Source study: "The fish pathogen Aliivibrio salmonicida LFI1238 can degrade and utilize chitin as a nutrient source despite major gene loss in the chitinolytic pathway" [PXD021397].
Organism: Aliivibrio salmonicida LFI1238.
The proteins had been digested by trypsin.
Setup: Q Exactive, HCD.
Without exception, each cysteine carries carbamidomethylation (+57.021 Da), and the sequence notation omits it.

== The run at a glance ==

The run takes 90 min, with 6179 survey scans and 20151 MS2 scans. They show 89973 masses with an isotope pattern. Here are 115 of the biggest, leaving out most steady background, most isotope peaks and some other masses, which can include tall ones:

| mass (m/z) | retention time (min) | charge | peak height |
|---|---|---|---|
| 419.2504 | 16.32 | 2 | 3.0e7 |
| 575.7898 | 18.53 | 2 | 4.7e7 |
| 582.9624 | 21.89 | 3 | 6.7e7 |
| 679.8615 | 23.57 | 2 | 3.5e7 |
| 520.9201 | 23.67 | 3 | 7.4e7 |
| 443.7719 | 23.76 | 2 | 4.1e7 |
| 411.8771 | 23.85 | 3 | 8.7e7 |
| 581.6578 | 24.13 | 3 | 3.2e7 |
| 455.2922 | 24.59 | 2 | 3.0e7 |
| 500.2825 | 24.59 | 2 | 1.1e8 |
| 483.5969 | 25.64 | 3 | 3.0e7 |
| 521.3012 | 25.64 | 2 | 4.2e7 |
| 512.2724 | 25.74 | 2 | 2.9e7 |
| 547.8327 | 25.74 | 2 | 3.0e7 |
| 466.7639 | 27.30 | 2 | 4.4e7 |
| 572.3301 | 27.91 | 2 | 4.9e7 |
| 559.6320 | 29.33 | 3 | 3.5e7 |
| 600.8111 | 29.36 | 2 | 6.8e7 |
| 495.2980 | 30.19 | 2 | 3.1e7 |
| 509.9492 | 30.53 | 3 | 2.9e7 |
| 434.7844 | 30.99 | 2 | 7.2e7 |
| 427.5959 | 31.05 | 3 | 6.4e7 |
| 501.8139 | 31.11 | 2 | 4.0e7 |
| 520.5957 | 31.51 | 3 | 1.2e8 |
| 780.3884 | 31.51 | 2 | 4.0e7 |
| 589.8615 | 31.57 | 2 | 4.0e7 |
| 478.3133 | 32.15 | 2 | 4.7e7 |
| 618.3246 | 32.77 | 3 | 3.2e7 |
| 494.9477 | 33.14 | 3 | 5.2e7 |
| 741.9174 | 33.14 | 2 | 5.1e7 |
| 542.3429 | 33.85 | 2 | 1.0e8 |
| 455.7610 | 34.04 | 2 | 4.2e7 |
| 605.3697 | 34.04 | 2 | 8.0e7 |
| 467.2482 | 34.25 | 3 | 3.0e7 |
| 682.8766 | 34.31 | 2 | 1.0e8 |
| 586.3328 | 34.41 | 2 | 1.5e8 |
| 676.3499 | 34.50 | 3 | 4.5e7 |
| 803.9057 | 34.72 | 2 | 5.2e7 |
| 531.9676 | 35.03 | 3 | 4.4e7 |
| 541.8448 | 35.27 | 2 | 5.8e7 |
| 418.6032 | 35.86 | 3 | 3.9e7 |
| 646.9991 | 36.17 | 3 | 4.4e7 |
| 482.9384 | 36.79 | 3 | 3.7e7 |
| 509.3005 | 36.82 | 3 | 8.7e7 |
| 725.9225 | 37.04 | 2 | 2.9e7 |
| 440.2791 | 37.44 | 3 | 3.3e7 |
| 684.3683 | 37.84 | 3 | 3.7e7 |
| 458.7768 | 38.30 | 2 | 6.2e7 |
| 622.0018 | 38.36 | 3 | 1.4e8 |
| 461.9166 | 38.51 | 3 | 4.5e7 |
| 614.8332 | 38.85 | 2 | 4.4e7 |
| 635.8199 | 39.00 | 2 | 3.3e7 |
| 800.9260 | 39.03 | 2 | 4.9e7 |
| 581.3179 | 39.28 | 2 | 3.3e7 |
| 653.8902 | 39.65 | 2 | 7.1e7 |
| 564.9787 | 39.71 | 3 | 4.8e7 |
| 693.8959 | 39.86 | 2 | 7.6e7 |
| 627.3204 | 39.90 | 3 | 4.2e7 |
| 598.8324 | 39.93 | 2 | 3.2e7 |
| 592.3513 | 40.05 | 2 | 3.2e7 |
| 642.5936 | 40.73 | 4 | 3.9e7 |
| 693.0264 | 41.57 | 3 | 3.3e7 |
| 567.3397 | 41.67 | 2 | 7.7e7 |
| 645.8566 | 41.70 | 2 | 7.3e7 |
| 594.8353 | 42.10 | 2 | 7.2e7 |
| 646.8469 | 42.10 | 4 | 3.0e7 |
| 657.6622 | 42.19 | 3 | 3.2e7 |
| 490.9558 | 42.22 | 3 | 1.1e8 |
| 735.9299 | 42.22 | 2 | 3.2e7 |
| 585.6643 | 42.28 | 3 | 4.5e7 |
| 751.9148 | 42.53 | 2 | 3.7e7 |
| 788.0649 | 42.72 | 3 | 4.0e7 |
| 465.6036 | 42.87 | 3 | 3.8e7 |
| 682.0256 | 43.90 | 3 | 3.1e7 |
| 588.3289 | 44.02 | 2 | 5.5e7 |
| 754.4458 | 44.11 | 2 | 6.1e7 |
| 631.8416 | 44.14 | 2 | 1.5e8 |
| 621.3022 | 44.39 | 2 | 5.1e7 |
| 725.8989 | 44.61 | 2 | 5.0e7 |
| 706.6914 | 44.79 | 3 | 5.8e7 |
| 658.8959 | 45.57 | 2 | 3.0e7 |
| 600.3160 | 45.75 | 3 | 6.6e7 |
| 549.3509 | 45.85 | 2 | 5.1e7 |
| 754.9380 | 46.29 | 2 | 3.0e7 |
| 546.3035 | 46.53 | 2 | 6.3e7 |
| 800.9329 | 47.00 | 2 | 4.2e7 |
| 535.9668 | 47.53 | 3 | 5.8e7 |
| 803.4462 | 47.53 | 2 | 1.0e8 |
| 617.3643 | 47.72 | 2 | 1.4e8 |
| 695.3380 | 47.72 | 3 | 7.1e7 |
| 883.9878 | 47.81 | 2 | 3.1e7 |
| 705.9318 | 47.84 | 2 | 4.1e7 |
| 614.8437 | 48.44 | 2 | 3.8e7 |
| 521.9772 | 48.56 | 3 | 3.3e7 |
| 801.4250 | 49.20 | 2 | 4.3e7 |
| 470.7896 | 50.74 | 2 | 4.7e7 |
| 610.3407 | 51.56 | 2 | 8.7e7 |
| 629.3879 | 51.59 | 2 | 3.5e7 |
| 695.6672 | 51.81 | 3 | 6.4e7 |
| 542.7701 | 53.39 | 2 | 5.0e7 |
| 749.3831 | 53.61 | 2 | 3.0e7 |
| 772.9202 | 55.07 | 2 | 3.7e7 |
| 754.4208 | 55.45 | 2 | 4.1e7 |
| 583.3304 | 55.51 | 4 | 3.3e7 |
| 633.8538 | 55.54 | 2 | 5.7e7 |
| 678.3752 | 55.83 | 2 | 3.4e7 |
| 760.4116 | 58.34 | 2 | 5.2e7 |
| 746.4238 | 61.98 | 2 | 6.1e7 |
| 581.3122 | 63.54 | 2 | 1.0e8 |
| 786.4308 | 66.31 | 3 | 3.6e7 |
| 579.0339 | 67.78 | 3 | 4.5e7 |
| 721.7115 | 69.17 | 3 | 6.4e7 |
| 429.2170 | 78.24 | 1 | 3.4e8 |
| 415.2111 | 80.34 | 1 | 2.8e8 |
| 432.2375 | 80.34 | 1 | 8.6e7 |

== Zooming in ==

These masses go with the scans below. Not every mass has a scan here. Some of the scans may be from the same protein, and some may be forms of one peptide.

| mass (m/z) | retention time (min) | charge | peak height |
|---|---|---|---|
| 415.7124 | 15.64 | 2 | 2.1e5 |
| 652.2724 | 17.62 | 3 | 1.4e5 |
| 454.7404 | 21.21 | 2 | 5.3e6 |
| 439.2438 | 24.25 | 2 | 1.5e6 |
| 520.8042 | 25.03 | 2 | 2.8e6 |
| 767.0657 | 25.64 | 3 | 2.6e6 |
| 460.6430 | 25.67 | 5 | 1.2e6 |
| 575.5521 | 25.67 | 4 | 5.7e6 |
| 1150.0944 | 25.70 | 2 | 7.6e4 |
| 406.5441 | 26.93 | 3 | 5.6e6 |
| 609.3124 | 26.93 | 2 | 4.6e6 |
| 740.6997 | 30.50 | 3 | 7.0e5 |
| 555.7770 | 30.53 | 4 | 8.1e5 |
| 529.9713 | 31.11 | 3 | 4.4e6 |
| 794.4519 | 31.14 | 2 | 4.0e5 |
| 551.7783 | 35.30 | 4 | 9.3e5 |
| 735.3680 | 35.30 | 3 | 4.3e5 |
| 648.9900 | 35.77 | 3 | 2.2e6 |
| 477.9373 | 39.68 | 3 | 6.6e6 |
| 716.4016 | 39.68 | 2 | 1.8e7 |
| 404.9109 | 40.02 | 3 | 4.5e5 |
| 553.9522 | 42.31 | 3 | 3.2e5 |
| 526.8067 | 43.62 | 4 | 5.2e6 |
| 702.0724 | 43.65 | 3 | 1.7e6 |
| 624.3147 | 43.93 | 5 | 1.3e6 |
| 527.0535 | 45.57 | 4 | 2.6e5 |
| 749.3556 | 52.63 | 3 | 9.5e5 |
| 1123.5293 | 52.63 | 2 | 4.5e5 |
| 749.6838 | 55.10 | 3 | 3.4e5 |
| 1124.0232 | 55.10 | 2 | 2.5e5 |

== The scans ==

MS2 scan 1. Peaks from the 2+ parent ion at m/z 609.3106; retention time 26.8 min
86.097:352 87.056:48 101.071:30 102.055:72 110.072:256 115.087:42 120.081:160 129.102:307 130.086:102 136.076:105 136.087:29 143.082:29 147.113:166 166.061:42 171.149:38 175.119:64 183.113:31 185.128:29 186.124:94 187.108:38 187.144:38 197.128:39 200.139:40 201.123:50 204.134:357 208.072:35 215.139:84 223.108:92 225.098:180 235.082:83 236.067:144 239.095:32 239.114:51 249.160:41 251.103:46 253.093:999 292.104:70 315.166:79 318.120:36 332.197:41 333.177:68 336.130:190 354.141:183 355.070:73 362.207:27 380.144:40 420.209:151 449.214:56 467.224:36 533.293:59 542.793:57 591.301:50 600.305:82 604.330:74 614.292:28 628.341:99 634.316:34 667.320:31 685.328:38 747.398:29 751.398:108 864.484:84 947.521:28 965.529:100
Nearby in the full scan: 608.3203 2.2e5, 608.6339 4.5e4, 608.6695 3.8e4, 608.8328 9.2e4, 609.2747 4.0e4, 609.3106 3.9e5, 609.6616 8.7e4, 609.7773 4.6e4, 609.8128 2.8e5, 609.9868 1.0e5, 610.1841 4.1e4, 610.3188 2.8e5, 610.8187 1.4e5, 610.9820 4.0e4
Call: DHTLFALSEGK
Posterior probability: 0.99
Marked peaks:
  147.113 y1
  204.134 y2
  333.177 y3
  420.209 y4
  533.293 y5
  604.330 y6
  751.398 y7
  864.484 y8
  965.529 y9
  253.093 b2
  354.141 b3
  467.224 b4
  614.292 b5
  685.328 b6
  129.102 y1-18
  130.086 y1-17
  186.124 y2-18
  187.108 y2-17
  315.166 y3-18
  947.521 y9-18
  542.793 y10-18^2
  235.082 b2-18
  336.130 b3-18
  449.214 b4-18
  667.320 b6-18
  225.098 a2
  600.305 precursor-18^2
  183.113 LS-18 internal
  185.128 AL internal
  187.144 TL-28 internal
  197.128 TL-18 internal
  201.123 LS internal
  215.139 TL internal
  239.114 HT internal
  332.197 LFA internal
  362.207 TLF internal
  86.097 imm L/I
  102.055 imm E
  110.072 imm H
  120.081 imm F

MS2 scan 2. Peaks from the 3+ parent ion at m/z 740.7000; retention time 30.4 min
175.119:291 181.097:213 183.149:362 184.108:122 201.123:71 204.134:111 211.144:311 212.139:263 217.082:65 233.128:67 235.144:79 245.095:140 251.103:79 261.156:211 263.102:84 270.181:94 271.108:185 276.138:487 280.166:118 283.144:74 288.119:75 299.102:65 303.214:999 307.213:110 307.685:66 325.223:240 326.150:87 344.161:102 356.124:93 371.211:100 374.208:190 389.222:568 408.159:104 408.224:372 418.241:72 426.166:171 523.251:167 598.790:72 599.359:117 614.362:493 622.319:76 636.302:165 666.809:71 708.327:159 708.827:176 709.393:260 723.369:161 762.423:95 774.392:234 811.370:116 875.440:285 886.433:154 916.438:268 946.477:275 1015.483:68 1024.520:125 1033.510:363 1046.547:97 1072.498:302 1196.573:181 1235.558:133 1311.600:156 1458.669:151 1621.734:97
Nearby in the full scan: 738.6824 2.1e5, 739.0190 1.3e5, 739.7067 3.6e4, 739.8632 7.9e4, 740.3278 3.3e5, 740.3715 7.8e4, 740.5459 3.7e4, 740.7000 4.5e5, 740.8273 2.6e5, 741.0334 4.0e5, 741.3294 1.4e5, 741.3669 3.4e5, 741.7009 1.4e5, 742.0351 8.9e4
Call: M(+15.99)KLPIYFDYSATCPVDKR
Posterior probability: 0.99
Marked peaks:
  175.119 y1
  303.214 y2
  418.241 y3
  614.362 y5
  307.685 y5^2
  774.392 y6
  875.440 y7
  946.477 y8
  1033.510 y9
  1196.573 y10
  598.790 y10^2
  1311.600 y11
  1458.669 y12
  1621.734 y13
  811.370 y13^2
  916.438 y15^2
  276.138 b2
  389.222 b3
  599.359 b5
  762.423 b6
  1024.520 b8
  212.139 b2-64
  325.223 b3-64
  371.211 b3-18
  183.149 LP-28 internal
  211.144 LP internal
  251.103 YS internal
  263.102 FD internal
  374.208 PIY internal
  426.166 YFD internal
  636.302 PIYFD internal
Probably co-isolated: M(+15.99)PYGEYTVDFGGK (2+), giving y2 204.134, b2 245.095, y3 261.156, b3 408.159, y4 408.224, y5 523.251, y6 622.319, y7 723.369, y8 886.433, y10 1072.498, y11 1235.558

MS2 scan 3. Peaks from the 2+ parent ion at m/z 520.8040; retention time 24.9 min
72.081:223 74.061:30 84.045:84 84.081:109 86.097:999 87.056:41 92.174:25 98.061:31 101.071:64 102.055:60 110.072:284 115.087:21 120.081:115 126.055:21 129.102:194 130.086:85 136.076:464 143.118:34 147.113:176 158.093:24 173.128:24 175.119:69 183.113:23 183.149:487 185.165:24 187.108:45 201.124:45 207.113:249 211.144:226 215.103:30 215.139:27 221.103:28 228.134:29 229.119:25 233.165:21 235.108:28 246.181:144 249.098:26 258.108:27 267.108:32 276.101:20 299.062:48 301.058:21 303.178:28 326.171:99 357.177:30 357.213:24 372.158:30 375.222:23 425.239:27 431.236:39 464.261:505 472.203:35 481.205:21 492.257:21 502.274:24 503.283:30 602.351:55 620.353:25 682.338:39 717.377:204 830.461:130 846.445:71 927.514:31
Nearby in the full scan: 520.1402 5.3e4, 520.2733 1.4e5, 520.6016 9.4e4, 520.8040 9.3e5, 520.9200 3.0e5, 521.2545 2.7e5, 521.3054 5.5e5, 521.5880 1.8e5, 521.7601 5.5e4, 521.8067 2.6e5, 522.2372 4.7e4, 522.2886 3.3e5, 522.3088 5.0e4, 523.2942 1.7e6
Call: IPLDVQEVK
Posterior probability: 0.99
Marked peaks:
  147.113 y1
  246.181 y2
  375.222 y3
  503.283 y4
  602.351 y5
  717.377 y6
  830.461 y7
  927.514 y8
  464.261 y8^2
  211.144 b2
  129.102 y1-18
  130.086 y1-17
  357.213 y3-18
  183.149 a2
  187.108 DV-28 internal
  201.124 LD-28 internal
  215.103 DV internal
  228.134 VQ internal
  229.119 LD internal
  258.108 QE internal
  326.171 PLD internal
  357.177 VQE internal
  425.239 PLDV internal
  472.203 DVQE internal
  682.338 PLDVQE internal
  72.081 imm V
  84.045 imm E-18
  84.081 imm K-17
  86.097 imm L/I
  101.071 imm Q
  102.055 imm E

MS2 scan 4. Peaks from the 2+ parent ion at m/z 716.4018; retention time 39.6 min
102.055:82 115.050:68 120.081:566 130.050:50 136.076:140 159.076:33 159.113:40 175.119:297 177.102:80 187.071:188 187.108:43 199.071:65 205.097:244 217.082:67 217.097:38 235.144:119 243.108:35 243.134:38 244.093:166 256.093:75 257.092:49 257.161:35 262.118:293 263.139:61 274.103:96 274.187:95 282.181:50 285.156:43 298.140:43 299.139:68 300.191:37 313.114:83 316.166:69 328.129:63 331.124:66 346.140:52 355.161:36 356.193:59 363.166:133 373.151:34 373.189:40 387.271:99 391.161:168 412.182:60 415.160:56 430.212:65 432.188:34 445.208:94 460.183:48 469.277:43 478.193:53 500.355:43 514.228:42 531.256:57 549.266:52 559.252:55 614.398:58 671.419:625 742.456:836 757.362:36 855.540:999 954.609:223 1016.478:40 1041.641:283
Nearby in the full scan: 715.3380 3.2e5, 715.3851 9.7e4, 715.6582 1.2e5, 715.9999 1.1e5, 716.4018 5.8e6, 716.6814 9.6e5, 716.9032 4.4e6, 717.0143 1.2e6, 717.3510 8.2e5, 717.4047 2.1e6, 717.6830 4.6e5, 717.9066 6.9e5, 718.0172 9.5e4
Call: FGGESVLAGNIIVR
Posterior probability: 0.99
Marked peaks:
  175.119 y1
  274.187 y2
  387.271 y3
  500.355 y4
  614.398 y5
  671.419 y6
  742.456 y7
  855.540 y8
  954.609 y9
  1041.641 y10
  205.097 b2
  262.118 b3
  391.161 b4
  478.193 b5
  257.161 y2-17
  373.151 b4-18
  460.183 b5-18
  559.252 b6-18
  177.102 a2
  363.166 a4
  115.050 GG internal
  159.076 GE-28 internal
  159.113 SV-28 internal
  187.071 GE internal
  187.108 SV internal
  199.071 ES-18 internal
  217.082 ES internal
  243.108 AGN internal
  244.093 GGE internal
  256.093 GES-18 internal
  274.103 GES internal
  282.181 SVL-18 internal
  285.156 GNI internal
  300.191 SVL internal
  331.124 GGES internal
  356.193 LAGN internal
  102.055 imm E
  120.081 imm F

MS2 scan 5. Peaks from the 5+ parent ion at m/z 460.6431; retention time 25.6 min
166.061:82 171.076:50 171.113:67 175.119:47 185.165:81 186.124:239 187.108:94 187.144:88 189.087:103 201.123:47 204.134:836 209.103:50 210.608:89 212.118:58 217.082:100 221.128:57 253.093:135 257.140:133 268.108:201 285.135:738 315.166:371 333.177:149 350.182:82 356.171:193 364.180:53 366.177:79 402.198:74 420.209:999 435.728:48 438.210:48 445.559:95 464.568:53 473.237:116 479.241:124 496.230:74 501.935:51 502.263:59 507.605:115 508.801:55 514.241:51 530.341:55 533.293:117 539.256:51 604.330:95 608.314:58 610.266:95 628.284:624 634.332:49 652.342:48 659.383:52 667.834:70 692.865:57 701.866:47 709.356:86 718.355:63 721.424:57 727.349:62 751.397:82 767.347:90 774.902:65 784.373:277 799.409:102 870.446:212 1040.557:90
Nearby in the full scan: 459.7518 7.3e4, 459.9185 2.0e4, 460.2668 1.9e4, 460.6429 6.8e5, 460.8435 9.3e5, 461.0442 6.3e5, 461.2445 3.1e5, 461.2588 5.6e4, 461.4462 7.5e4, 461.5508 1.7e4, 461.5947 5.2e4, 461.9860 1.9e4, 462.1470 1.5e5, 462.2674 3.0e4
Against scan 1, the neutral mass is about 1081.57 Da heavier. The peaks in common include scan 1's y2, y3, y4, y5, y6 and y7.
Call: FHAGTNVGIGKDHTLFALSEGK
Posterior probability: 0.99
Marked peaks:
  204.134 y2
  333.177 y3
  420.209 y4
  210.608 y4^2
  533.293 y5
  604.330 y6
  751.397 y7
  701.866 y13^2
  285.135 b2
  356.171 b3
  514.241 b5
  628.284 b6
  727.349 b7
  364.180 b7^2
  784.373 b8
  667.834 b13^2
  445.559 b13^3
  718.355 b14^2
  479.241 b14^3
  774.902 b15^2
  186.124 y2-18
  187.108 y2-17
  315.166 y3-18
  402.198 y4-18
  692.865 y13-18^2
  496.230 b5-18
  767.347 b8-17
  709.356 b14-18^2
  257.140 a2
  171.113 GI internal
  189.087 SE-28 internal
  201.123 LS internal
  209.103 HA internal
  217.082 SE internal
  253.093 DH internal
  438.210 GKDH internal

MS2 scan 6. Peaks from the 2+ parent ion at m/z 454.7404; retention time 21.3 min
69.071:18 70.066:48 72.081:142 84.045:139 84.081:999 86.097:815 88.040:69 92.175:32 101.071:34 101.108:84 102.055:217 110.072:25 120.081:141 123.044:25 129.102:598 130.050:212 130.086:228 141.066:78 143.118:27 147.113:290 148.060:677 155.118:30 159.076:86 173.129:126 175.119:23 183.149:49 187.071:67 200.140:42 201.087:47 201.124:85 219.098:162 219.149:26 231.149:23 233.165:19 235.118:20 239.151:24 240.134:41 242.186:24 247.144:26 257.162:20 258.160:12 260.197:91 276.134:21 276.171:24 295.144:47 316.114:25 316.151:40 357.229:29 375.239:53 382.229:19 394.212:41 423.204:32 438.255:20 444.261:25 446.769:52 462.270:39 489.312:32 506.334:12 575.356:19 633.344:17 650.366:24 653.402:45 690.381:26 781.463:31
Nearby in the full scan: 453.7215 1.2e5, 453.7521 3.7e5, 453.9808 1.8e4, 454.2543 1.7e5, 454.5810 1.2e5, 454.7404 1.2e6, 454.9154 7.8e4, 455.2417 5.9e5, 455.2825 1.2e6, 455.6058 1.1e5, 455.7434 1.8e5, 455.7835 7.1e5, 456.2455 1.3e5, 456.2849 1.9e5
Call: KFVSIDAE
Posterior probability: 0.99
Marked peaks:
  148.060 y1
  219.098 y2
  276.171 b2
  375.239 b3
  462.270 b4
  575.356 b5
  690.381 b6
  130.050 y1-18
  201.087 y2-18
  316.114 y3-18
  258.160 b2-18
  357.229 b3-18
  444.261 b4-18
  101.108 a1
  316.151 SID internal
  72.081 imm V
  84.045 imm E-18
  84.081 imm K-17
  86.097 imm L/I
  88.040 imm D
  102.055 imm E
  120.081 imm F
Probably co-isolated: KQFFVLK (2+), giving y1 147.113, b2 257.162, y2 260.197, y4 506.334, b5 650.366, y5 653.402, y6 781.463

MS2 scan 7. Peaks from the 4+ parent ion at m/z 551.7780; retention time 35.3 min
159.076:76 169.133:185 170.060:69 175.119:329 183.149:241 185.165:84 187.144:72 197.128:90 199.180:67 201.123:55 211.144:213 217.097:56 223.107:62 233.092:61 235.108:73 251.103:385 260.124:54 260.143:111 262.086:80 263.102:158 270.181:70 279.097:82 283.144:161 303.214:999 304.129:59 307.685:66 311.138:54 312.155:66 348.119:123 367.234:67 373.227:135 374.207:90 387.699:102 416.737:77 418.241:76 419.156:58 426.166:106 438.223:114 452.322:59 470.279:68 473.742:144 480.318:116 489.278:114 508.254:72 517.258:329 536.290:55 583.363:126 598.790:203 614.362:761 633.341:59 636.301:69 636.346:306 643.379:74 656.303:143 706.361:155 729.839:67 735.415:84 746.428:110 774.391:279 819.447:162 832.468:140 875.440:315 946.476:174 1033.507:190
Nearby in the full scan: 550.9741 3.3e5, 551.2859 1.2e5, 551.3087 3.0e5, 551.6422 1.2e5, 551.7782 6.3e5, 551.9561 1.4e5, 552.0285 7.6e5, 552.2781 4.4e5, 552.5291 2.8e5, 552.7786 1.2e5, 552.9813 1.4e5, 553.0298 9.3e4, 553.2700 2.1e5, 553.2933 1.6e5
Compared with scan 2, this peptide measures about 16.00 Da lighter. The peaks in common include that scan's y3, y5, y5^2, y6, y7, y8, y9 and y10^2. Moved by the same mass: scan 2's b2 to 260.143, b3 to 373.227, b5 to 583.363, b6 to 746.428.
Call: MKLPIYFDYSATCPVDKR
Posterior probability: 0.99
Marked peaks:
  175.119 y1
  303.214 y2
  418.241 y3
  614.362 y5
  307.685 y5^2
  774.391 y6
  387.699 y6^2
  875.440 y7
  438.223 y7^2
  946.476 y8
  473.742 y8^2
  1033.507 y9
  517.258 y9^2
  598.790 y10^2
  656.303 y11^2
  729.839 y12^2
  260.143 b2
  373.227 b3
  470.279 b4
  583.363 b5
  746.428 b6
  508.254 y9-18^2
  159.076 SA internal
  169.133 PV-28 internal
  183.149 LP-28 internal
  197.128 PV internal
  211.144 LP internal
  223.107 YS-28 internal
  233.092 YS-18 internal
  235.108 FD-28 internal
  251.103 YS internal
  260.124 SAT internal
  262.086 TC internal
  263.102 FD internal
  279.097 DY internal
  283.144 YF-28 internal
  311.138 YF internal
  312.155 PVD internal
  374.207 PIY internal
  426.166 YFD internal
  452.322 KLPI internal
  636.301 PIYFD internal

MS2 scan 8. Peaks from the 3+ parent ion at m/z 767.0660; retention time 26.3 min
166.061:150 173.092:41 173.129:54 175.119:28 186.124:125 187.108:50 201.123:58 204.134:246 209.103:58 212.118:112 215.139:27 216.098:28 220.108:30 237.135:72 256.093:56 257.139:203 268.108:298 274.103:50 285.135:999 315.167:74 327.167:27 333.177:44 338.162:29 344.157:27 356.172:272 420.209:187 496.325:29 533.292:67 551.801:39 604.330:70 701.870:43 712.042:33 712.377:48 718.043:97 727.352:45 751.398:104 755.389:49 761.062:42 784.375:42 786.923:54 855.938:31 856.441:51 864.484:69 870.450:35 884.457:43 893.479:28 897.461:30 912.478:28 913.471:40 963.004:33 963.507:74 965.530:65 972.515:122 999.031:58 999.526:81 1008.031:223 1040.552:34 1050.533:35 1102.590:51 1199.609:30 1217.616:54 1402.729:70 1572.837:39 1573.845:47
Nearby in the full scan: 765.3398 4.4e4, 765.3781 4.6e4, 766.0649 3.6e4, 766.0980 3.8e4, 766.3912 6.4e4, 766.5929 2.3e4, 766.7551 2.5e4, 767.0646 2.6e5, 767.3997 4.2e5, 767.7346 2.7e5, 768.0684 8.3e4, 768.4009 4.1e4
The same neutral mass as scan 5, at another charge. The peaks in common include that scan's b8, y2, y3, y4, y5, y6, y7 and y13^2.
Call: FHAGTNVGIGKDHTLFALSEGK
Posterior probability: 0.99
Marked peaks:
  204.134 y2
  333.177 y3
  420.209 y4
  533.292 y5
  604.330 y6
  751.398 y7
  864.484 y8
  965.530 y9
  1102.590 y10
  551.801 y10^2
  1217.616 y11
  1402.729 y13
  701.870 y13^2
  1572.837 y15
  786.923 y15^2
  893.479 y17^2
  972.515 y19^2
  1008.031 y20^2
  718.043 y21^3
  285.135 b2
  356.172 b3
  727.352 b7
  784.375 b8
  897.461 b9
  186.124 y2-18
  187.108 y2-17
  315.167 y3-18
  1199.609 y11-18
  963.507 y19-18^2
  999.031 y20-18^2
  999.526 y20-17^2
  338.162 b3-18
  257.139 a2
  761.062 precursor-18^3
  173.129 LS-28 internal
  201.123 LS internal
  209.103 HA internal
  215.139 TL internal
  216.098 TN internal
  256.093 SEG-18 internal
  274.103 SEG internal
  344.157 AGTN internal
  1573.845 y15 iso1

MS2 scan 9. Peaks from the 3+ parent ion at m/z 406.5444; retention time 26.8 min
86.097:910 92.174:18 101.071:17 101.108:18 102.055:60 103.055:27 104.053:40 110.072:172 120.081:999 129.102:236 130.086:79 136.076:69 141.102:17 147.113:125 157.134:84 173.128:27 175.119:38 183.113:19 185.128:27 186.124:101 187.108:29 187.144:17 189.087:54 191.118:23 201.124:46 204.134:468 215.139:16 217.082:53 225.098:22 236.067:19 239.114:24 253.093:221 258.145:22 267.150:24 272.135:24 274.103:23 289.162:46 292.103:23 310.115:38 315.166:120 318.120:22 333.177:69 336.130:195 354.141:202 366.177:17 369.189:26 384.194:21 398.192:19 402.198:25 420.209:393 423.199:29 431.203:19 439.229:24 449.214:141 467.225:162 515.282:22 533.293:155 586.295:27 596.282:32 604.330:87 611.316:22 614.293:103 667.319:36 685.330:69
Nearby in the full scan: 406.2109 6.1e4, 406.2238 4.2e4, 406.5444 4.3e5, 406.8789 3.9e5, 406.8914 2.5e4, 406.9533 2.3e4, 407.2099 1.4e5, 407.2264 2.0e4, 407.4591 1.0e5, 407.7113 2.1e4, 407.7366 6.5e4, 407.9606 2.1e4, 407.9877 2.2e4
Same neutral mass as scan 1, in a different charge state and at about the same time. Recurring here: scan 1's b5, b6, y1, y2, y3, y4, y5 and y6.
Call: DHTLFALSEGK
Posterior probability: 0.99
Marked peaks:
  147.113 y1
  204.134 y2
  333.177 y3
  420.209 y4
  533.293 y5
  267.150 y5^2
  604.330 y6
  253.093 b2
  354.141 b3
  467.225 b4
  614.293 b5
  685.330 b6
  129.102 y1-18
  130.086 y1-17
  186.124 y2-18
  187.108 y2-17
  315.166 y3-18
  402.198 y4-18
  515.282 y5-18
  258.145 y5-18^2
  336.130 b3-18
  449.214 b4-18
  596.282 b5-18
  667.319 b6-18
  225.098 a2
  439.229 a4
  586.295 a5
  157.134 AL-28 internal
  173.128 LS-28 internal
  183.113 LS-18 internal
  185.128 AL internal
  187.144 TL-28 internal
  189.087 SE-28 internal
  201.124 LS internal
  215.139 TL internal
  217.082 SE internal
  239.114 HT internal
  274.103 SEG internal
  86.097 imm L/I
  101.108 imm K
  102.055 imm E
  110.072 imm H
  120.081 imm F

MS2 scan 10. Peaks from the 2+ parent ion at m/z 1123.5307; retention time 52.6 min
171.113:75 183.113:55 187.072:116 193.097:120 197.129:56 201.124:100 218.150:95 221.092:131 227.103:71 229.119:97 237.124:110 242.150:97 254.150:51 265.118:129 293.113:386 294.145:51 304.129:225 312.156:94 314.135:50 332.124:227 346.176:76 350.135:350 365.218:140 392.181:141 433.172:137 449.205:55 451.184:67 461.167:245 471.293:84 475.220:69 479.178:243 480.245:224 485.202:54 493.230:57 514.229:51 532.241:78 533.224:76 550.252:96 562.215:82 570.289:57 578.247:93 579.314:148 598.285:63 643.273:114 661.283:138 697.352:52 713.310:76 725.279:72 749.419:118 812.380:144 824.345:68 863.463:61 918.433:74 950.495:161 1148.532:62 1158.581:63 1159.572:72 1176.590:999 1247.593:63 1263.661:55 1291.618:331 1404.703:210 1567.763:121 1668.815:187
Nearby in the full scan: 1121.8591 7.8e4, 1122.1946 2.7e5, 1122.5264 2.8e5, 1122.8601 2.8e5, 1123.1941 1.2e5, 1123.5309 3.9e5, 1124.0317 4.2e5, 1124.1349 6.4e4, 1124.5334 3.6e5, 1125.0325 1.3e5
Call: EGYEVTYLDPESNGLVDFAK
Posterior probability: 0.99
Marked peaks:
  218.150 y2
  365.218 y3
  480.245 y4
  579.314 y5
  749.419 y7
  863.463 y8
  950.495 y9
  1176.590 y11
  1291.618 y12
  1404.703 y13
  1567.763 y14
  1668.815 y15
  187.072 b2
  350.135 b3
  479.178 b4
  578.247 b5
  201.124 y2-17
  1158.581 y11-18
  1159.572 y11-17
  332.124 b3-18
  461.167 b4-18
  661.283 b6-18
  824.345 b7-18
  451.184 a4
  550.252 a5
  171.113 GL internal
  193.097 GY-28 internal
  221.092 GY internal
  227.103 PE internal
  229.119 EV internal
  237.124 TY-28 internal
  265.118 TY internal
  293.113 YE internal
  314.135 PES internal
  392.181 YEV internal
  449.205 GYEV internal
  485.202 PESNG internal
  493.230 YEVT internal
  598.285 PESNGL internal

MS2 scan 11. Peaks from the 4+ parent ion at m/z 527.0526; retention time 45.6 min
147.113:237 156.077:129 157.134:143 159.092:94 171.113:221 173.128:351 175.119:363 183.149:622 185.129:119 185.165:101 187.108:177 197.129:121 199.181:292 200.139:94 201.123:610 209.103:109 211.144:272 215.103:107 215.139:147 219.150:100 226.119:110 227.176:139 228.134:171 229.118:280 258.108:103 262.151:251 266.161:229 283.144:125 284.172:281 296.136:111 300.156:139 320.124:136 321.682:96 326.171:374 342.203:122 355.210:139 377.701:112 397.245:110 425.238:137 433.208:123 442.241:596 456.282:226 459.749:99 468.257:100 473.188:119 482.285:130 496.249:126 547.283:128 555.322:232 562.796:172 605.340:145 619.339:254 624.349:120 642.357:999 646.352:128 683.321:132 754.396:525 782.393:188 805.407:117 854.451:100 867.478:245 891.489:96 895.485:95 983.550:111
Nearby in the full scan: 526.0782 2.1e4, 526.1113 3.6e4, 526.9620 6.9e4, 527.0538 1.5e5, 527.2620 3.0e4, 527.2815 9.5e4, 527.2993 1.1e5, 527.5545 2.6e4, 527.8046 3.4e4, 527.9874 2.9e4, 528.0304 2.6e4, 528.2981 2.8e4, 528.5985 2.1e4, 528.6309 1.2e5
Call: IPLDVQ(+0.98)EVKVDLISLSAHK
Posterior probability: 0.90
Marked peaks:
  147.113 y1
  284.172 y2
  355.210 y3
  442.241 y4
  555.322 y5
  642.357 y6
  321.682 y6^2
  983.550 y9
  891.489 y16^2
  211.144 b2
  895.485 b8
  619.339 b11^2
  266.161 y2-18
  624.349 y6-18
  867.478 b16-17^2
  183.149 a2
  296.136 SAH internal
  326.171 PLD internal
  342.203 DLI internal
  425.238 PLDV internal
  456.282 EVKV internal
  473.188 DVQ(+0.98)E internal
  683.321 PLDVQ(+0.98)E internal

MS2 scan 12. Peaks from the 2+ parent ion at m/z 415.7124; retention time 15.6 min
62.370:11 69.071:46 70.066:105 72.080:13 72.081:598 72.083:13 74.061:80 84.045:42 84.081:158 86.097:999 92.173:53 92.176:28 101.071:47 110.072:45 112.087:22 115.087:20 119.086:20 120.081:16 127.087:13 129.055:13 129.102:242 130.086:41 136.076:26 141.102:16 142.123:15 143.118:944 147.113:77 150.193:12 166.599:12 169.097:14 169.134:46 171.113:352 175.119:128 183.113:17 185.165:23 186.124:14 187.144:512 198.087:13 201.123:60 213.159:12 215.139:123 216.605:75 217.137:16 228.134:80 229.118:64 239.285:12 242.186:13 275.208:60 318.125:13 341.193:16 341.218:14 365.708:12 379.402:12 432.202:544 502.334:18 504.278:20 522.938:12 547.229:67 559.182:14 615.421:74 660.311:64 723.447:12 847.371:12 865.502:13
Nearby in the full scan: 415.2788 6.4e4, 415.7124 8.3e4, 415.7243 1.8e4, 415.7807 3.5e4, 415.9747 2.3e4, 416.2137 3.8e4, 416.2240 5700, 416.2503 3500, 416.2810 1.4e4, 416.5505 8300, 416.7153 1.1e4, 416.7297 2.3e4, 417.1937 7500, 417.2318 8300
Call: AVLDPCR
Posterior probability: 0.95
Marked peaks:
  175.119 y1
  432.202 y3
  547.229 y4
  660.311 y5
  171.113 b2
  318.125 y2-17
  143.118 a2
  185.165 VL-28 internal
  201.123 LD-28 internal
  213.159 VL internal
  229.118 LD internal
  70.066 imm P
  72.081 imm V
  86.097 imm L/I
  112.087 imm R-17

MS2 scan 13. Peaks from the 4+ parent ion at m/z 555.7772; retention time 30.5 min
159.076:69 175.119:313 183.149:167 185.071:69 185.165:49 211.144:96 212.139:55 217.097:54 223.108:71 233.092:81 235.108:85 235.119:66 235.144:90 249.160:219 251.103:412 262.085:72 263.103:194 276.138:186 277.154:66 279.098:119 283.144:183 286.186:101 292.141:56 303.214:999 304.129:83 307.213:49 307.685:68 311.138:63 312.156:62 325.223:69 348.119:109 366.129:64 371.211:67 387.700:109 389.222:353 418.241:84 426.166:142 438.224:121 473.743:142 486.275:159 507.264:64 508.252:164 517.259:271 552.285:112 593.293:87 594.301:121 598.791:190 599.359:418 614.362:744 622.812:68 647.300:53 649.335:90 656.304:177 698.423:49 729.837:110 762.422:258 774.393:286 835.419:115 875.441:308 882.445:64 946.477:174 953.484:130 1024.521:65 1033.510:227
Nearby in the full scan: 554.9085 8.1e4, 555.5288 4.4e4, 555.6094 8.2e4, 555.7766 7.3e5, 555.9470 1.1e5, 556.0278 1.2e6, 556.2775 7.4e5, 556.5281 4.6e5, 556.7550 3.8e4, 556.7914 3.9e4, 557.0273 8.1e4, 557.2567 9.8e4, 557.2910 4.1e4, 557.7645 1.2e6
The same neutral mass as scan 2, at another charge and at about the same time. Recurring here: scan 2's y3, y5, y5^2, y6, y7, y8, y9 and y10^2.
Call: M(+15.99)KLPIYFDYSATCPVDKR
Posterior probability: 0.99
Marked peaks:
  175.119 y1
  303.214 y2
  418.241 y3
  614.362 y5
  307.685 y5^2
  774.393 y6
  387.700 y6^2
  875.441 y7
  438.224 y7^2
  946.477 y8
  473.743 y8^2
  1033.510 y9
  517.259 y9^2
  598.791 y10^2
  656.304 y11^2
  729.837 y12^2
  276.138 b2
  389.222 b3
  486.275 b4
  599.359 b5
  762.422 b6
  1024.521 b8
  286.186 y2-17
  508.252 y9-18^2
  647.300 y11-18^2
  212.139 b2-64
  325.223 b3-64
  371.211 b3-18
  698.423 b6-64
  159.076 SA internal
  183.149 LP-28 internal
  211.144 LP internal
  223.108 YS-28 internal
  233.092 YS-18 internal
  235.108 FD-28 internal
  249.160 IY-28 internal
  251.103 YS internal
  262.085 TC internal
  263.103 FD internal
  277.154 IY internal
  279.098 DY internal
  283.144 YF-28 internal
  311.138 YF internal
  312.156 PVD internal
  348.119 DYS-18 internal
  366.129 DYS internal
  426.166 YFD internal

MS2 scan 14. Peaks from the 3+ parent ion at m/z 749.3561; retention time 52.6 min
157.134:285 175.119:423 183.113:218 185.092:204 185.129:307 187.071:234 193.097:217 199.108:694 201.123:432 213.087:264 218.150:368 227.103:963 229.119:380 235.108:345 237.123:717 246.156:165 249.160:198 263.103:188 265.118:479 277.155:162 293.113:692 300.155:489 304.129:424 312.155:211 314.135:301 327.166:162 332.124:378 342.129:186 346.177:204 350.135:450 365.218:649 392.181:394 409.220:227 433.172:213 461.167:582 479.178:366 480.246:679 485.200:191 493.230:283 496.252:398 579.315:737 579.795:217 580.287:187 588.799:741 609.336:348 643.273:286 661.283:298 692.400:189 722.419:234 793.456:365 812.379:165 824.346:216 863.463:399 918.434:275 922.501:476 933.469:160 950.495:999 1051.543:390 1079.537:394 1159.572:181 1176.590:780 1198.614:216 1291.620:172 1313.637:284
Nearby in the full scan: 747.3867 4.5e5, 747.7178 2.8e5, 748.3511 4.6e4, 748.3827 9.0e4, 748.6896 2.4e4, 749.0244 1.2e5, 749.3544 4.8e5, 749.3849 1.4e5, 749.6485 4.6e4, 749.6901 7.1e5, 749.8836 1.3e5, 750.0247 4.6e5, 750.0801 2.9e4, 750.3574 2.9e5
Same neutral mass as scan 10, in a different charge state and at about the same time. The peaks in common include that scan's y2, y3, y4, y5, y8, y9, y11 and y12.
Call: EGYEVTYLDPESNGLVDFAK
Posterior probability: 0.99
Marked peaks:
  218.150 y2
  365.218 y3
  183.113 y3^2
  480.246 y4
  579.315 y5
  692.400 y6
  863.463 y8
  950.495 y9
  1079.537 y10
  1176.590 y11
  588.799 y11^2
  1291.620 y12
  187.071 b2
  350.135 b3
  479.178 b4
  201.123 y2-17
  933.469 y9-17
  1159.572 y11-17
  579.795 y11-18^2
  580.287 y11-17^2
  332.124 b3-18
  461.167 b4-18
  661.283 b6-18
  824.346 b7-18
  185.092 DP-28 internal
  199.108 PE-28 internal
  213.087 DP internal
  227.103 PE internal
  229.119 EV internal
  235.108 DF-28 internal
  237.123 TY-28 internal
  249.160 YL-28 internal
  263.103 DF internal
  265.118 TY internal
  277.155 YL internal
  293.113 YE internal
  314.135 PES internal
  342.129 DPE internal
  392.181 YEV internal
  485.200 PESNG internal
  493.230 YEVT internal
Probably co-isolated: LADFEEALLSYAR (2+), giving y1 175.119, b2 185.129, y2 246.156, b3 300.155, y3 409.220, y4 496.252, y5 609.336, y6 722.419, y7 793.456, y8 922.501, y9 1051.543, y10 1198.614, y11 1313.637

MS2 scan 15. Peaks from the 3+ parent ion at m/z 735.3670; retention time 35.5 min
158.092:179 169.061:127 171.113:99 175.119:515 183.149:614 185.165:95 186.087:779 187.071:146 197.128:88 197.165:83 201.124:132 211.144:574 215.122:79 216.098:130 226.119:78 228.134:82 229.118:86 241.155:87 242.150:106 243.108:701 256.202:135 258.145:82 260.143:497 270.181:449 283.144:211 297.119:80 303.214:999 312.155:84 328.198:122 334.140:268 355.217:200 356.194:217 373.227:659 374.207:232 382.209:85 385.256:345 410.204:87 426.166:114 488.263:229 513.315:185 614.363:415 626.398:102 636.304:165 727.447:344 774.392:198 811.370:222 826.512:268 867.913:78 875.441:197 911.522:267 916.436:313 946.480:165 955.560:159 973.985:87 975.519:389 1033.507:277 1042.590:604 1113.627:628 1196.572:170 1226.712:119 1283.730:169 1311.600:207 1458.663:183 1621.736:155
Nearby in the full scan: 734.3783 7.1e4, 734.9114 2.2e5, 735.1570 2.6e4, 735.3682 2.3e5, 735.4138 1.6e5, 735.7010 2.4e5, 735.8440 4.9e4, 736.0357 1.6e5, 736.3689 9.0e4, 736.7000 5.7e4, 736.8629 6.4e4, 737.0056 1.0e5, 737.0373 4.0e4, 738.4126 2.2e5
The same neutral mass as scan 7, at another charge and at about the same time. Shared peaks include that scan's b3, y1, y2, y5, y6, y7, y8 and y9.
Call: MKLPIYFDYSATCPVDKR
Posterior probability: 0.99
Marked peaks:
  175.119 y1
  303.214 y2
  614.363 y5
  774.392 y6
  875.441 y7
  946.480 y8
  1033.507 y9
  1196.572 y10
  1311.600 y11
  1458.663 y12
  1621.736 y13
  811.370 y13^2
  867.913 y14^2
  916.436 y15^2
  260.143 b2
  373.227 b3
  158.092 y1-17
  355.217 b3-18
  312.155 PVD internal
  374.207 PIY internal
  426.166 YFD internal
  636.304 PIYFD internal
Probably co-isolated: NAGLASEVTLQPLR (2+), giving b2 186.087, b3 243.108, b4 356.194, y3 385.256, y4 513.315, y5 626.398, y6 727.447, y7 826.512, y8 955.560, y9 1042.590, y10 1113.627, y11 1226.712, y12 1283.730

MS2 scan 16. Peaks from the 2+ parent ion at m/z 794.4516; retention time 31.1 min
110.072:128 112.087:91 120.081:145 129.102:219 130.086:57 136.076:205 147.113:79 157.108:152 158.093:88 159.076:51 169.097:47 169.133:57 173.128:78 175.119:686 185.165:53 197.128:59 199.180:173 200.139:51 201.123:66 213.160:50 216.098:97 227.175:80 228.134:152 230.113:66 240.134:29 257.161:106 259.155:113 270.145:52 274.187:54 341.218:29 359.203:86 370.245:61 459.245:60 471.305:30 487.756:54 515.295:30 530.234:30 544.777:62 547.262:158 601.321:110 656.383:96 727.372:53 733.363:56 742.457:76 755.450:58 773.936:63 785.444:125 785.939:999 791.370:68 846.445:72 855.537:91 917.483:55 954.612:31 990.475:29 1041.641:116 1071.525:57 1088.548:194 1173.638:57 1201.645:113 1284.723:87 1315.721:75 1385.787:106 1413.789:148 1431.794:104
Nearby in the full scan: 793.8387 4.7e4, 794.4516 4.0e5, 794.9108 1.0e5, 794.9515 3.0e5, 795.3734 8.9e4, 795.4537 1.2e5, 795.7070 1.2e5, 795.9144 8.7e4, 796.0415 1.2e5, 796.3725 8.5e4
Against scan 4, the neutral mass is about 156.10 Da heavier. Recurring here: that scan's y1, y2, y7, y8, y9 and y10. Shifted by that mass: that scan's b4 to 547.262 (b5 here).
Call: RFGGESVLAGNIIVR
Posterior probability: 0.99
Marked peaks:
  175.119 y1
  274.187 y2
  742.457 y7
  855.537 y8
  954.612 y9
  1041.641 y10
  1284.723 y13
  1431.794 y14
  547.262 b5
  733.363 b7
  846.445 b8
  917.483 b9
  459.245 b9^2
  487.756 b10^2
  1088.548 b11
  544.777 b11^2
  601.321 b12^2
  1413.789 b14
  157.108 y1-18
  158.093 y1-17
  257.161 y2-17
  370.245 y3-17
  530.234 b5-17
  1071.525 b11-17
  1385.787 a14
  785.444 precursor-18^2
  785.939 precursor-17^2
  185.165 VL-28 internal
  199.180 II-28 internal
  200.139 NI-28 internal
  213.160 VL internal
  227.175 II internal
  228.134 NI internal
  341.218 NII internal
  112.087 imm R-17
  120.081 imm F

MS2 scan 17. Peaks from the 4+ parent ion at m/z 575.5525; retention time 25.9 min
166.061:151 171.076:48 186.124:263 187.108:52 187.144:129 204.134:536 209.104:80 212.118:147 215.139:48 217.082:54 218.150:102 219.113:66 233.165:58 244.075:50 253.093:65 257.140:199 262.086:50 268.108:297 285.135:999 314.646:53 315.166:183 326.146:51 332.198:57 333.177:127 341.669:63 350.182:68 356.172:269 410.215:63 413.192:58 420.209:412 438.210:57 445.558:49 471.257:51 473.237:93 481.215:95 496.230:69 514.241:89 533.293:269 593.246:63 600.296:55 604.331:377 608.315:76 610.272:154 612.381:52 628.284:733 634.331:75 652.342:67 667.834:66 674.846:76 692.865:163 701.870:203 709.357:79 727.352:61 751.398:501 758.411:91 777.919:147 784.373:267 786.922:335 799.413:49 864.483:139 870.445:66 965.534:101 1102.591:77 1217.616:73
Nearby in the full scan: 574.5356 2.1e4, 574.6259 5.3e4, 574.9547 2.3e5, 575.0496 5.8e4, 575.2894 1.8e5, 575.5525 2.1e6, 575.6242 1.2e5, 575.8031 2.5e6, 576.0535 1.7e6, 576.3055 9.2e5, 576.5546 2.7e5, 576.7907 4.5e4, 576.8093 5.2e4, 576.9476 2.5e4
Same neutral mass as scan 5, at another charge and at about the same time. Shared peaks include scan 5's b13^3, y2, y3, y4, y5, y6, y7 and y13^2.
Call: FHAGTNVGIGKDHTLFALSEGK
Posterior probability: 0.99
Marked peaks:
  204.134 y2
  333.177 y3
  420.209 y4
  533.293 y5
  604.331 y6
  751.398 y7
  864.483 y8
  965.534 y9
  1102.591 y10
  1217.616 y11
  701.870 y13^2
  758.411 y14^2
  786.922 y15^2
  285.135 b2
  356.172 b3
  413.192 b4
  514.241 b5
  628.284 b6
  314.646 b6^2
  727.352 b7
  784.373 b8
  667.834 b13^2
  445.558 b13^3
  186.124 y2-18
  187.108 y2-17
  315.166 y3-18
  692.865 y13-18^2
  777.919 y15-18^2
  496.230 b5-18
  610.272 b6-18
  709.357 b14-18^2
  257.140 a2
  187.144 TL-28 internal
  209.104 HA internal
  215.139 TL internal
  217.082 SE internal
  219.113 FA internal
  253.093 DH internal
  332.198 LFA internal
  438.210 GKDH internal

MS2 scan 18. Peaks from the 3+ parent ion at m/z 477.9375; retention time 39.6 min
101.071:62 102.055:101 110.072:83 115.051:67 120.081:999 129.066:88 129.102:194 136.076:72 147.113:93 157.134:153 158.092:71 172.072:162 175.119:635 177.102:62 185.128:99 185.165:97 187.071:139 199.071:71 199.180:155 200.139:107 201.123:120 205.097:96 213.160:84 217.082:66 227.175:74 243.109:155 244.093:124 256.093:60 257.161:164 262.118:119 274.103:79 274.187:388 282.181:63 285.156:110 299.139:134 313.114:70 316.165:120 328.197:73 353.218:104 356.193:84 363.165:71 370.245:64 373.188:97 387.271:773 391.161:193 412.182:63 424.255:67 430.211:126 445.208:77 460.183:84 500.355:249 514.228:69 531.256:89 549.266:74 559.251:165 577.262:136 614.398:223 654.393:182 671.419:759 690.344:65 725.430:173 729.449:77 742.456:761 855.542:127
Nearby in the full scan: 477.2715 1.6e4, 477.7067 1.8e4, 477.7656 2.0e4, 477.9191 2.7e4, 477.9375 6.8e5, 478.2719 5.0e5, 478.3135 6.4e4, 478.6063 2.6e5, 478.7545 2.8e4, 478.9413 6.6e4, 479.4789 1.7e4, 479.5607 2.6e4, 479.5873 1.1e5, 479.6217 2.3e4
Same neutral mass as scan 4, in a different charge state and at about the same time. Recurring here: that scan's y1, y2, y3, y4, y5, y6, y7 and y8.
Call: FGGESVLAGNIIVR
Posterior probability: 0.99
Marked peaks:
  175.119 y1
  274.187 y2
  387.271 y3
  500.355 y4
  614.398 y5
  671.419 y6
  742.456 y7
  855.542 y8
  205.097 b2
  262.118 b3
  391.161 b4
  577.262 b6
  690.344 b7
  158.092 y1-17
  257.161 y2-17
  370.245 y3-17
  654.393 y6-17
  725.430 y7-17
  460.183 b5-18
  559.251 b6-18
  177.102 a2
  363.165 a4
  549.266 a6
  101.071 AG-28 internal
  115.051 GG internal
  129.066 AG internal
  157.134 LA-28 internal
  172.072 GN internal
  185.128 LA internal
  185.165 VL-28 internal
  187.071 GE internal
  199.071 ES-18 internal
  199.180 II-28 internal
  213.160 VL internal
  217.082 ES internal
  227.175 II internal
  243.109 AGN internal
  244.093 GGE internal
  256.093 GES-18 internal
  274.103 GES internal
  285.156 GNI internal
  356.193 LAGN internal
  102.055 imm E
  120.081 imm F

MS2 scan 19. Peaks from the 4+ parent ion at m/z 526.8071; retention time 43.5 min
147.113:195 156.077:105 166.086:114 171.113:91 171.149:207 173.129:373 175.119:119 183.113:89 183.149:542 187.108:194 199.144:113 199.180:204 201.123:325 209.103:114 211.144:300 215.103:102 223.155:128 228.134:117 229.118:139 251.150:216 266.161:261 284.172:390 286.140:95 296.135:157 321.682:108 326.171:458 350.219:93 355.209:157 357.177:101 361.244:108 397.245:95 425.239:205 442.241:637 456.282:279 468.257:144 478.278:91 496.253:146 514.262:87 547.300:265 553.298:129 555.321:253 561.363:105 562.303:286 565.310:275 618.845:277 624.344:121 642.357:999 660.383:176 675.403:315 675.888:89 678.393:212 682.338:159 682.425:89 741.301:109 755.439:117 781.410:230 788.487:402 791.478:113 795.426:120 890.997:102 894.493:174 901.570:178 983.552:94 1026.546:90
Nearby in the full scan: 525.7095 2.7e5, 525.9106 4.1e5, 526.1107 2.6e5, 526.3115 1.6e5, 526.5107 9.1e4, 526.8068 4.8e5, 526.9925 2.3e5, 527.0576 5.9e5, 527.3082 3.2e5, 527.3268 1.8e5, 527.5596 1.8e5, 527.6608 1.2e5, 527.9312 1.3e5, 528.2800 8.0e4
Against scan 11, this peptide measures about 0.98 Da lighter. The peaks in common include that scan's y1, y2, y3, y4, y5, y6, y6^2 and y9. Shifted by that mass, divided by the ion's charge: that scan's b8 to 894.493, b11^2 to 618.845, y16^2 to 890.997.
Call: IPLDVQEVKVDLISLSAHK
Posterior probability: 0.99
Marked peaks:
  147.113 y1
  284.172 y2
  355.209 y3
  442.241 y4
  555.321 y5
  642.357 y6
  321.682 y6^2
  755.439 y7
  983.552 y9
  890.997 y16^2
  211.144 b2
  795.426 b7
  894.493 b8
  618.845 b11^2
  266.161 y2-18
  624.344 y6-18
  183.149 a2
  296.135 SAH internal
  326.171 PLD internal
  357.177 VQE internal
  425.239 PLDV internal
  456.282 EVKV internal
  553.298 PLDVQ internal
  682.338 PLDVQE internal
Probably co-isolated: HIVQSLILNSLTLK (3+), giving b2 251.150, b3 350.219, y3 361.244, b4 478.278, y5 561.363, b5 565.310, y6 675.403, b6 678.393, y7 788.487, b7 791.478, y8 901.570

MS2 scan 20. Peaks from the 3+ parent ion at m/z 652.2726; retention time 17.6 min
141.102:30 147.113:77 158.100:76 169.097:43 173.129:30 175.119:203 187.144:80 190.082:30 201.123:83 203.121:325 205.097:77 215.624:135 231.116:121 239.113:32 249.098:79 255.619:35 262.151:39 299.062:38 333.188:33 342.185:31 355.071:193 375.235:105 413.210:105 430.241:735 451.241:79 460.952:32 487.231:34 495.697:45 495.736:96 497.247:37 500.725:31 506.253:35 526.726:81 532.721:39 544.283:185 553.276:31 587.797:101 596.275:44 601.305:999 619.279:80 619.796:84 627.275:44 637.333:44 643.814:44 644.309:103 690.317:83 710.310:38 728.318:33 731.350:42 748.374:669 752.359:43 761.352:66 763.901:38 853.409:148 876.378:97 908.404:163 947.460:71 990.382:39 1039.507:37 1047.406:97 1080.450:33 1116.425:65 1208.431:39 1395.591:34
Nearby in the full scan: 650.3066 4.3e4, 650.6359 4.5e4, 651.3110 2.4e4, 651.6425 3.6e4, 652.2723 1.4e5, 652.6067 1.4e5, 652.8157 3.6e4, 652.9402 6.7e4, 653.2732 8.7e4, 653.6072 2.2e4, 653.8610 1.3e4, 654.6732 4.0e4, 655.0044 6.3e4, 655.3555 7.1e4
Call: MVQHMTM(+15.99)DGCFGNPASR
Posterior probability: 0.99
Marked peaks:
  175.119 y1
  262.151 y2
  333.188 y3
  430.241 y4
  215.624 y4^2
  544.283 y5
  601.305 y6
  748.374 y7
  908.404 y8
  1080.450 y10
  231.116 b2
  627.275 b5
  728.318 b6
  990.382 b8
  495.697 b8^2
  1047.406 b9
  413.210 y4-17
  731.350 y7-17
  710.310 b6-18
  203.121 a2
  141.102 PA-28 internal
  169.097 PA internal
  205.097 FG internal

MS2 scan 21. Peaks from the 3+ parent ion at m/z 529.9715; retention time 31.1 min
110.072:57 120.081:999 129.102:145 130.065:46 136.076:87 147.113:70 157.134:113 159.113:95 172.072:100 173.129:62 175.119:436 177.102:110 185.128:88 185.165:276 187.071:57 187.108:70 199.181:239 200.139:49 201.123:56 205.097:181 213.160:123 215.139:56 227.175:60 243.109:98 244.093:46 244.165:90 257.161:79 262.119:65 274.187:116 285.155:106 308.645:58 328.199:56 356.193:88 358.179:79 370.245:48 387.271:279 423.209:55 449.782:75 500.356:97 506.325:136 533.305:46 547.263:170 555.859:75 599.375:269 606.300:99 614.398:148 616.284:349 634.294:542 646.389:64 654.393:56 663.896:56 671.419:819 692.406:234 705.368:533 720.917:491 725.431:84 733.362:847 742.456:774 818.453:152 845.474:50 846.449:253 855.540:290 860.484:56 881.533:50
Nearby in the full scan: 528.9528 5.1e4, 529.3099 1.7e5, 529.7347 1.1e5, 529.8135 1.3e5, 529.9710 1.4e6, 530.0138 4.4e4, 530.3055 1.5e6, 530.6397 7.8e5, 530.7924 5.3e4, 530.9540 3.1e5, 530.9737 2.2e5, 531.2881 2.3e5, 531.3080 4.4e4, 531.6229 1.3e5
Same neutral mass as scan 16, at another charge and at about the same time. The peaks in common include that scan's b5, b7, b8, y1, y2, y7 and y8.
Call: RFGGESVLAGNIIVR
Posterior probability: 0.99
Marked peaks:
  175.119 y1
  274.187 y2
  387.271 y3
  500.356 y4
  614.398 y5
  671.419 y6
  742.456 y7
  855.540 y8
  547.263 b5
  634.294 b6
  733.362 b7
  846.449 b8
  257.161 y2-17
  370.245 y3-17
  654.393 y6-17
  725.431 y7-17
  616.284 b6-18
  308.645 b6-18^2
  358.179 b7-18^2
  606.300 a6
  705.368 a7
  818.453 a8
  157.134 LA-28 internal
  159.113 SV-28 internal
  172.072 GN internal
  177.102 FG-28 internal
  185.128 LA internal
  185.165 VL-28 internal
  187.071 GE internal
  187.108 SV internal
  199.181 II-28 internal
  205.097 FG internal
  213.160 VL internal
  227.175 II internal
  243.109 AGN internal
  244.093 GGE internal
  262.119 FGG internal
  285.155 GNI internal
  356.193 LAGN internal
  120.081 imm F

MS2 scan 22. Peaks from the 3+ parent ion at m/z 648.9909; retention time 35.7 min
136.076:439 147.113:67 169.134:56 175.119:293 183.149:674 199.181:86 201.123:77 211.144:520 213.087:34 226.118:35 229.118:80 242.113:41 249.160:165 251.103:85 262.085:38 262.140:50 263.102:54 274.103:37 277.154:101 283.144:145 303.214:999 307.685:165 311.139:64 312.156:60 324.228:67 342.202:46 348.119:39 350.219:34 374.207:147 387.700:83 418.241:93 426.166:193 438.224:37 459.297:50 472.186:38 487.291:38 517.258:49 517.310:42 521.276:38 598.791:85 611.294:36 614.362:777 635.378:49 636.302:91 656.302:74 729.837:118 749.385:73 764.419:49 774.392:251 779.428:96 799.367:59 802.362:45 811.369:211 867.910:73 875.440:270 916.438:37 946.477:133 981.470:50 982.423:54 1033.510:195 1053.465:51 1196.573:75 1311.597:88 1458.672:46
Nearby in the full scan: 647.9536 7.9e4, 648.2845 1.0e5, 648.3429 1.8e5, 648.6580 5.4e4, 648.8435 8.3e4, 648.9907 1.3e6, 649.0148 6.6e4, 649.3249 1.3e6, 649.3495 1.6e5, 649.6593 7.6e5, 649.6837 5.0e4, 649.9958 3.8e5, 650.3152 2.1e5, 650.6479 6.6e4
Against scan 15, this peptide measures about 259.13 Da lighter. Recurring here: scan 15's y8, y9, y10, y11, y12, y13^2, y14^2 and y15^2.
Call: LPIYFDYSATCPVDKR
Posterior probability: 0.99
Marked peaks:
  175.119 y1
  303.214 y2
  418.241 y3
  517.310 y4
  614.362 y5
  307.685 y5^2
  774.392 y6
  387.700 y6^2
  875.440 y7
  438.224 y7^2
  946.477 y8
  1033.510 y9
  517.258 y9^2
  1196.573 y10
  598.791 y10^2
  1311.597 y11
  656.302 y11^2
  1458.672 y12
  729.837 y12^2
  811.369 y13^2
  867.910 y14^2
  916.438 y15^2
  611.294 y15^3
  211.144 b2
  324.228 b3
  487.291 b4
  749.385 b6
  802.362 y13-18^2
  981.470 b8-18
  183.149 a2
  459.297 a4
  249.160 IY-28 internal
  251.103 YS internal
  262.085 TC internal
  263.102 FD internal
  277.154 IY internal
  283.144 YF-28 internal
  311.139 YF internal
  312.156 PVD internal
  374.207 PIY internal
  426.166 YFD internal
  472.186 CPVD internal
  521.276 PIYF internal
  636.302 PIYFD internal
  799.367 PIYFDY internal
  136.076 imm Y

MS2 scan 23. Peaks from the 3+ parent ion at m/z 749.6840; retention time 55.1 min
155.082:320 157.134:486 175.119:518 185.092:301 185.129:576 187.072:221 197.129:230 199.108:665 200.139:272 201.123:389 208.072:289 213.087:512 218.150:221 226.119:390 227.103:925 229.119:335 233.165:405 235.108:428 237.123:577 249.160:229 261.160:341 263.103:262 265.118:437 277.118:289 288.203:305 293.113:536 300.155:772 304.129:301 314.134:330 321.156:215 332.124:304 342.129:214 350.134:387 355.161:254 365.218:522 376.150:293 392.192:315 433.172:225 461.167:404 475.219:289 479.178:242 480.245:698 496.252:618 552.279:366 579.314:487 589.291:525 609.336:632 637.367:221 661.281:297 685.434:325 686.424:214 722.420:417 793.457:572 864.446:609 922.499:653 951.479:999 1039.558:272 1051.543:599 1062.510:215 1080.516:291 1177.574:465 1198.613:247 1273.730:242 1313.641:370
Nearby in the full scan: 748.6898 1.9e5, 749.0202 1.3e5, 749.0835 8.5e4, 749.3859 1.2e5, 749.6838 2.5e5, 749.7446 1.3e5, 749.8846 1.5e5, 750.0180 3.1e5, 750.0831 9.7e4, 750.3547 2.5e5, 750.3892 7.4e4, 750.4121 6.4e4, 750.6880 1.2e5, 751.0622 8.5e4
Relative to scan 10, the neutral mass is about 0.98 Da heavier. Shared peaks include scan 10's b2, b3, b4, y2, y3, y4 and y5. Shifted by that mass: scan 10's y8 to 864.446, y9 to 951.479, y11 to 1177.574.
Call: EGYEVTYLDPESN(+0.98)GLVDFAK
Posterior probability: 0.95
Marked peaks:
  218.150 y2
  365.218 y3
  480.245 y4
  579.314 y5
  864.446 y8
  951.479 y9
  1080.516 y10
  1177.574 y11
  589.291 y11^2
  187.072 b2
  350.134 b3
  479.178 b4
  200.139 y2-18
  201.123 y2-17
  1062.510 y10-18
  332.124 b3-18
  461.167 b4-18
  661.281 b6-18
  314.134 PES internal
  342.129 DPE internal

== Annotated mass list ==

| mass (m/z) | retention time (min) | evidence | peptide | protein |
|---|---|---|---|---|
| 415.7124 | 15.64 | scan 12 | AVLDPCR | iscS |
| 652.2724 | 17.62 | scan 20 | MVQHMTM(+15.99)DGCFGNPASR | iscS |
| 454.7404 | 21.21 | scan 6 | KFVSIDAE | rpmA |
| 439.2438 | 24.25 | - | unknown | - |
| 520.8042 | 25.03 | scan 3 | IPLDVQEVK | iscS |
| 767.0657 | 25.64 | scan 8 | FHAGTNVGIGKDHTLFALSEGK | rpmA |
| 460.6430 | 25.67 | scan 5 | FHAGTNVGIGKDHTLFALSEGK | rpmA |
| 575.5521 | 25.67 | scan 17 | FHAGTNVGIGKDHTLFALSEGK | rpmA |
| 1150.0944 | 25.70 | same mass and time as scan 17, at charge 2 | FHAGTNVGIGKDHTLFALSEGK | rpmA |
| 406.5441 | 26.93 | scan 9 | DHTLFALSEGK | rpmA |
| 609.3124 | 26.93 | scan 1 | DHTLFALSEGK | rpmA |
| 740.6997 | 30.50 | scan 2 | M(+15.99)KLPIYFDYSATCPVDKR | iscS |
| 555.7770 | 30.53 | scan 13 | M(+15.99)KLPIYFDYSATCPVDKR | iscS |
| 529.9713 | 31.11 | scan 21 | RFGGESVLAGNIIVR | rpmA |
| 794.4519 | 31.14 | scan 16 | RFGGESVLAGNIIVR | rpmA |
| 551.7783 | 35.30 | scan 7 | MKLPIYFDYSATCPVDKR | iscS |
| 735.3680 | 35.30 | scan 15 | MKLPIYFDYSATCPVDKR | iscS |
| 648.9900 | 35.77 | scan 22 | LPIYFDYSATCPVDKR | iscS |
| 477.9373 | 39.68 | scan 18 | FGGESVLAGNIIVR | rpmA |
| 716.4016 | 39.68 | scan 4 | FGGESVLAGNIIVR | rpmA |
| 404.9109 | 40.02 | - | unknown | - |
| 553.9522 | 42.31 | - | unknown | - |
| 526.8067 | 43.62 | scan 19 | IPLDVQEVKVDLISLSAHK | iscS |
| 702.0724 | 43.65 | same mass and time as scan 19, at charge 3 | IPLDVQEVKVDLISLSAHK | iscS |
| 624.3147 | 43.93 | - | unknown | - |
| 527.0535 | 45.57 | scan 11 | IPLDVQ(+0.98)EVKVDLISLSAHK | iscS |
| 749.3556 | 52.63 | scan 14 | EGYEVTYLDPESNGLVDFAK | iscS |
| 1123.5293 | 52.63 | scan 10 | EGYEVTYLDPESNGLVDFAK | iscS |
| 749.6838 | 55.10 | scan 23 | EGYEVTYLDPESN(+0.98)GLVDFAK | iscS |
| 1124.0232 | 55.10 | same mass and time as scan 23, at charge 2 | EGYEVTYLDPESN(+0.98)GLVDFAK | iscS |

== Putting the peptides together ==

- Scans 1, 4, 5, 6, 8, 9, 16, 17, 18 and 21: 5 peptides of Large ribosomal subunit protein bL27 (rpmA, B6EL42). These scans cover residues 25-39, 45-66 and 78-85 of its 85 residues.
- Scans 2, 3, 7, 10, 11, 12, 13, 14, 15, 19, 20, 22 and 23: 7 peptides of Cysteine desulfurase IscS (iscS, B6EGX5). These scans cover residues 3-20, 25-41, 108-114, 119-138 and 190-208 of its 406 residues.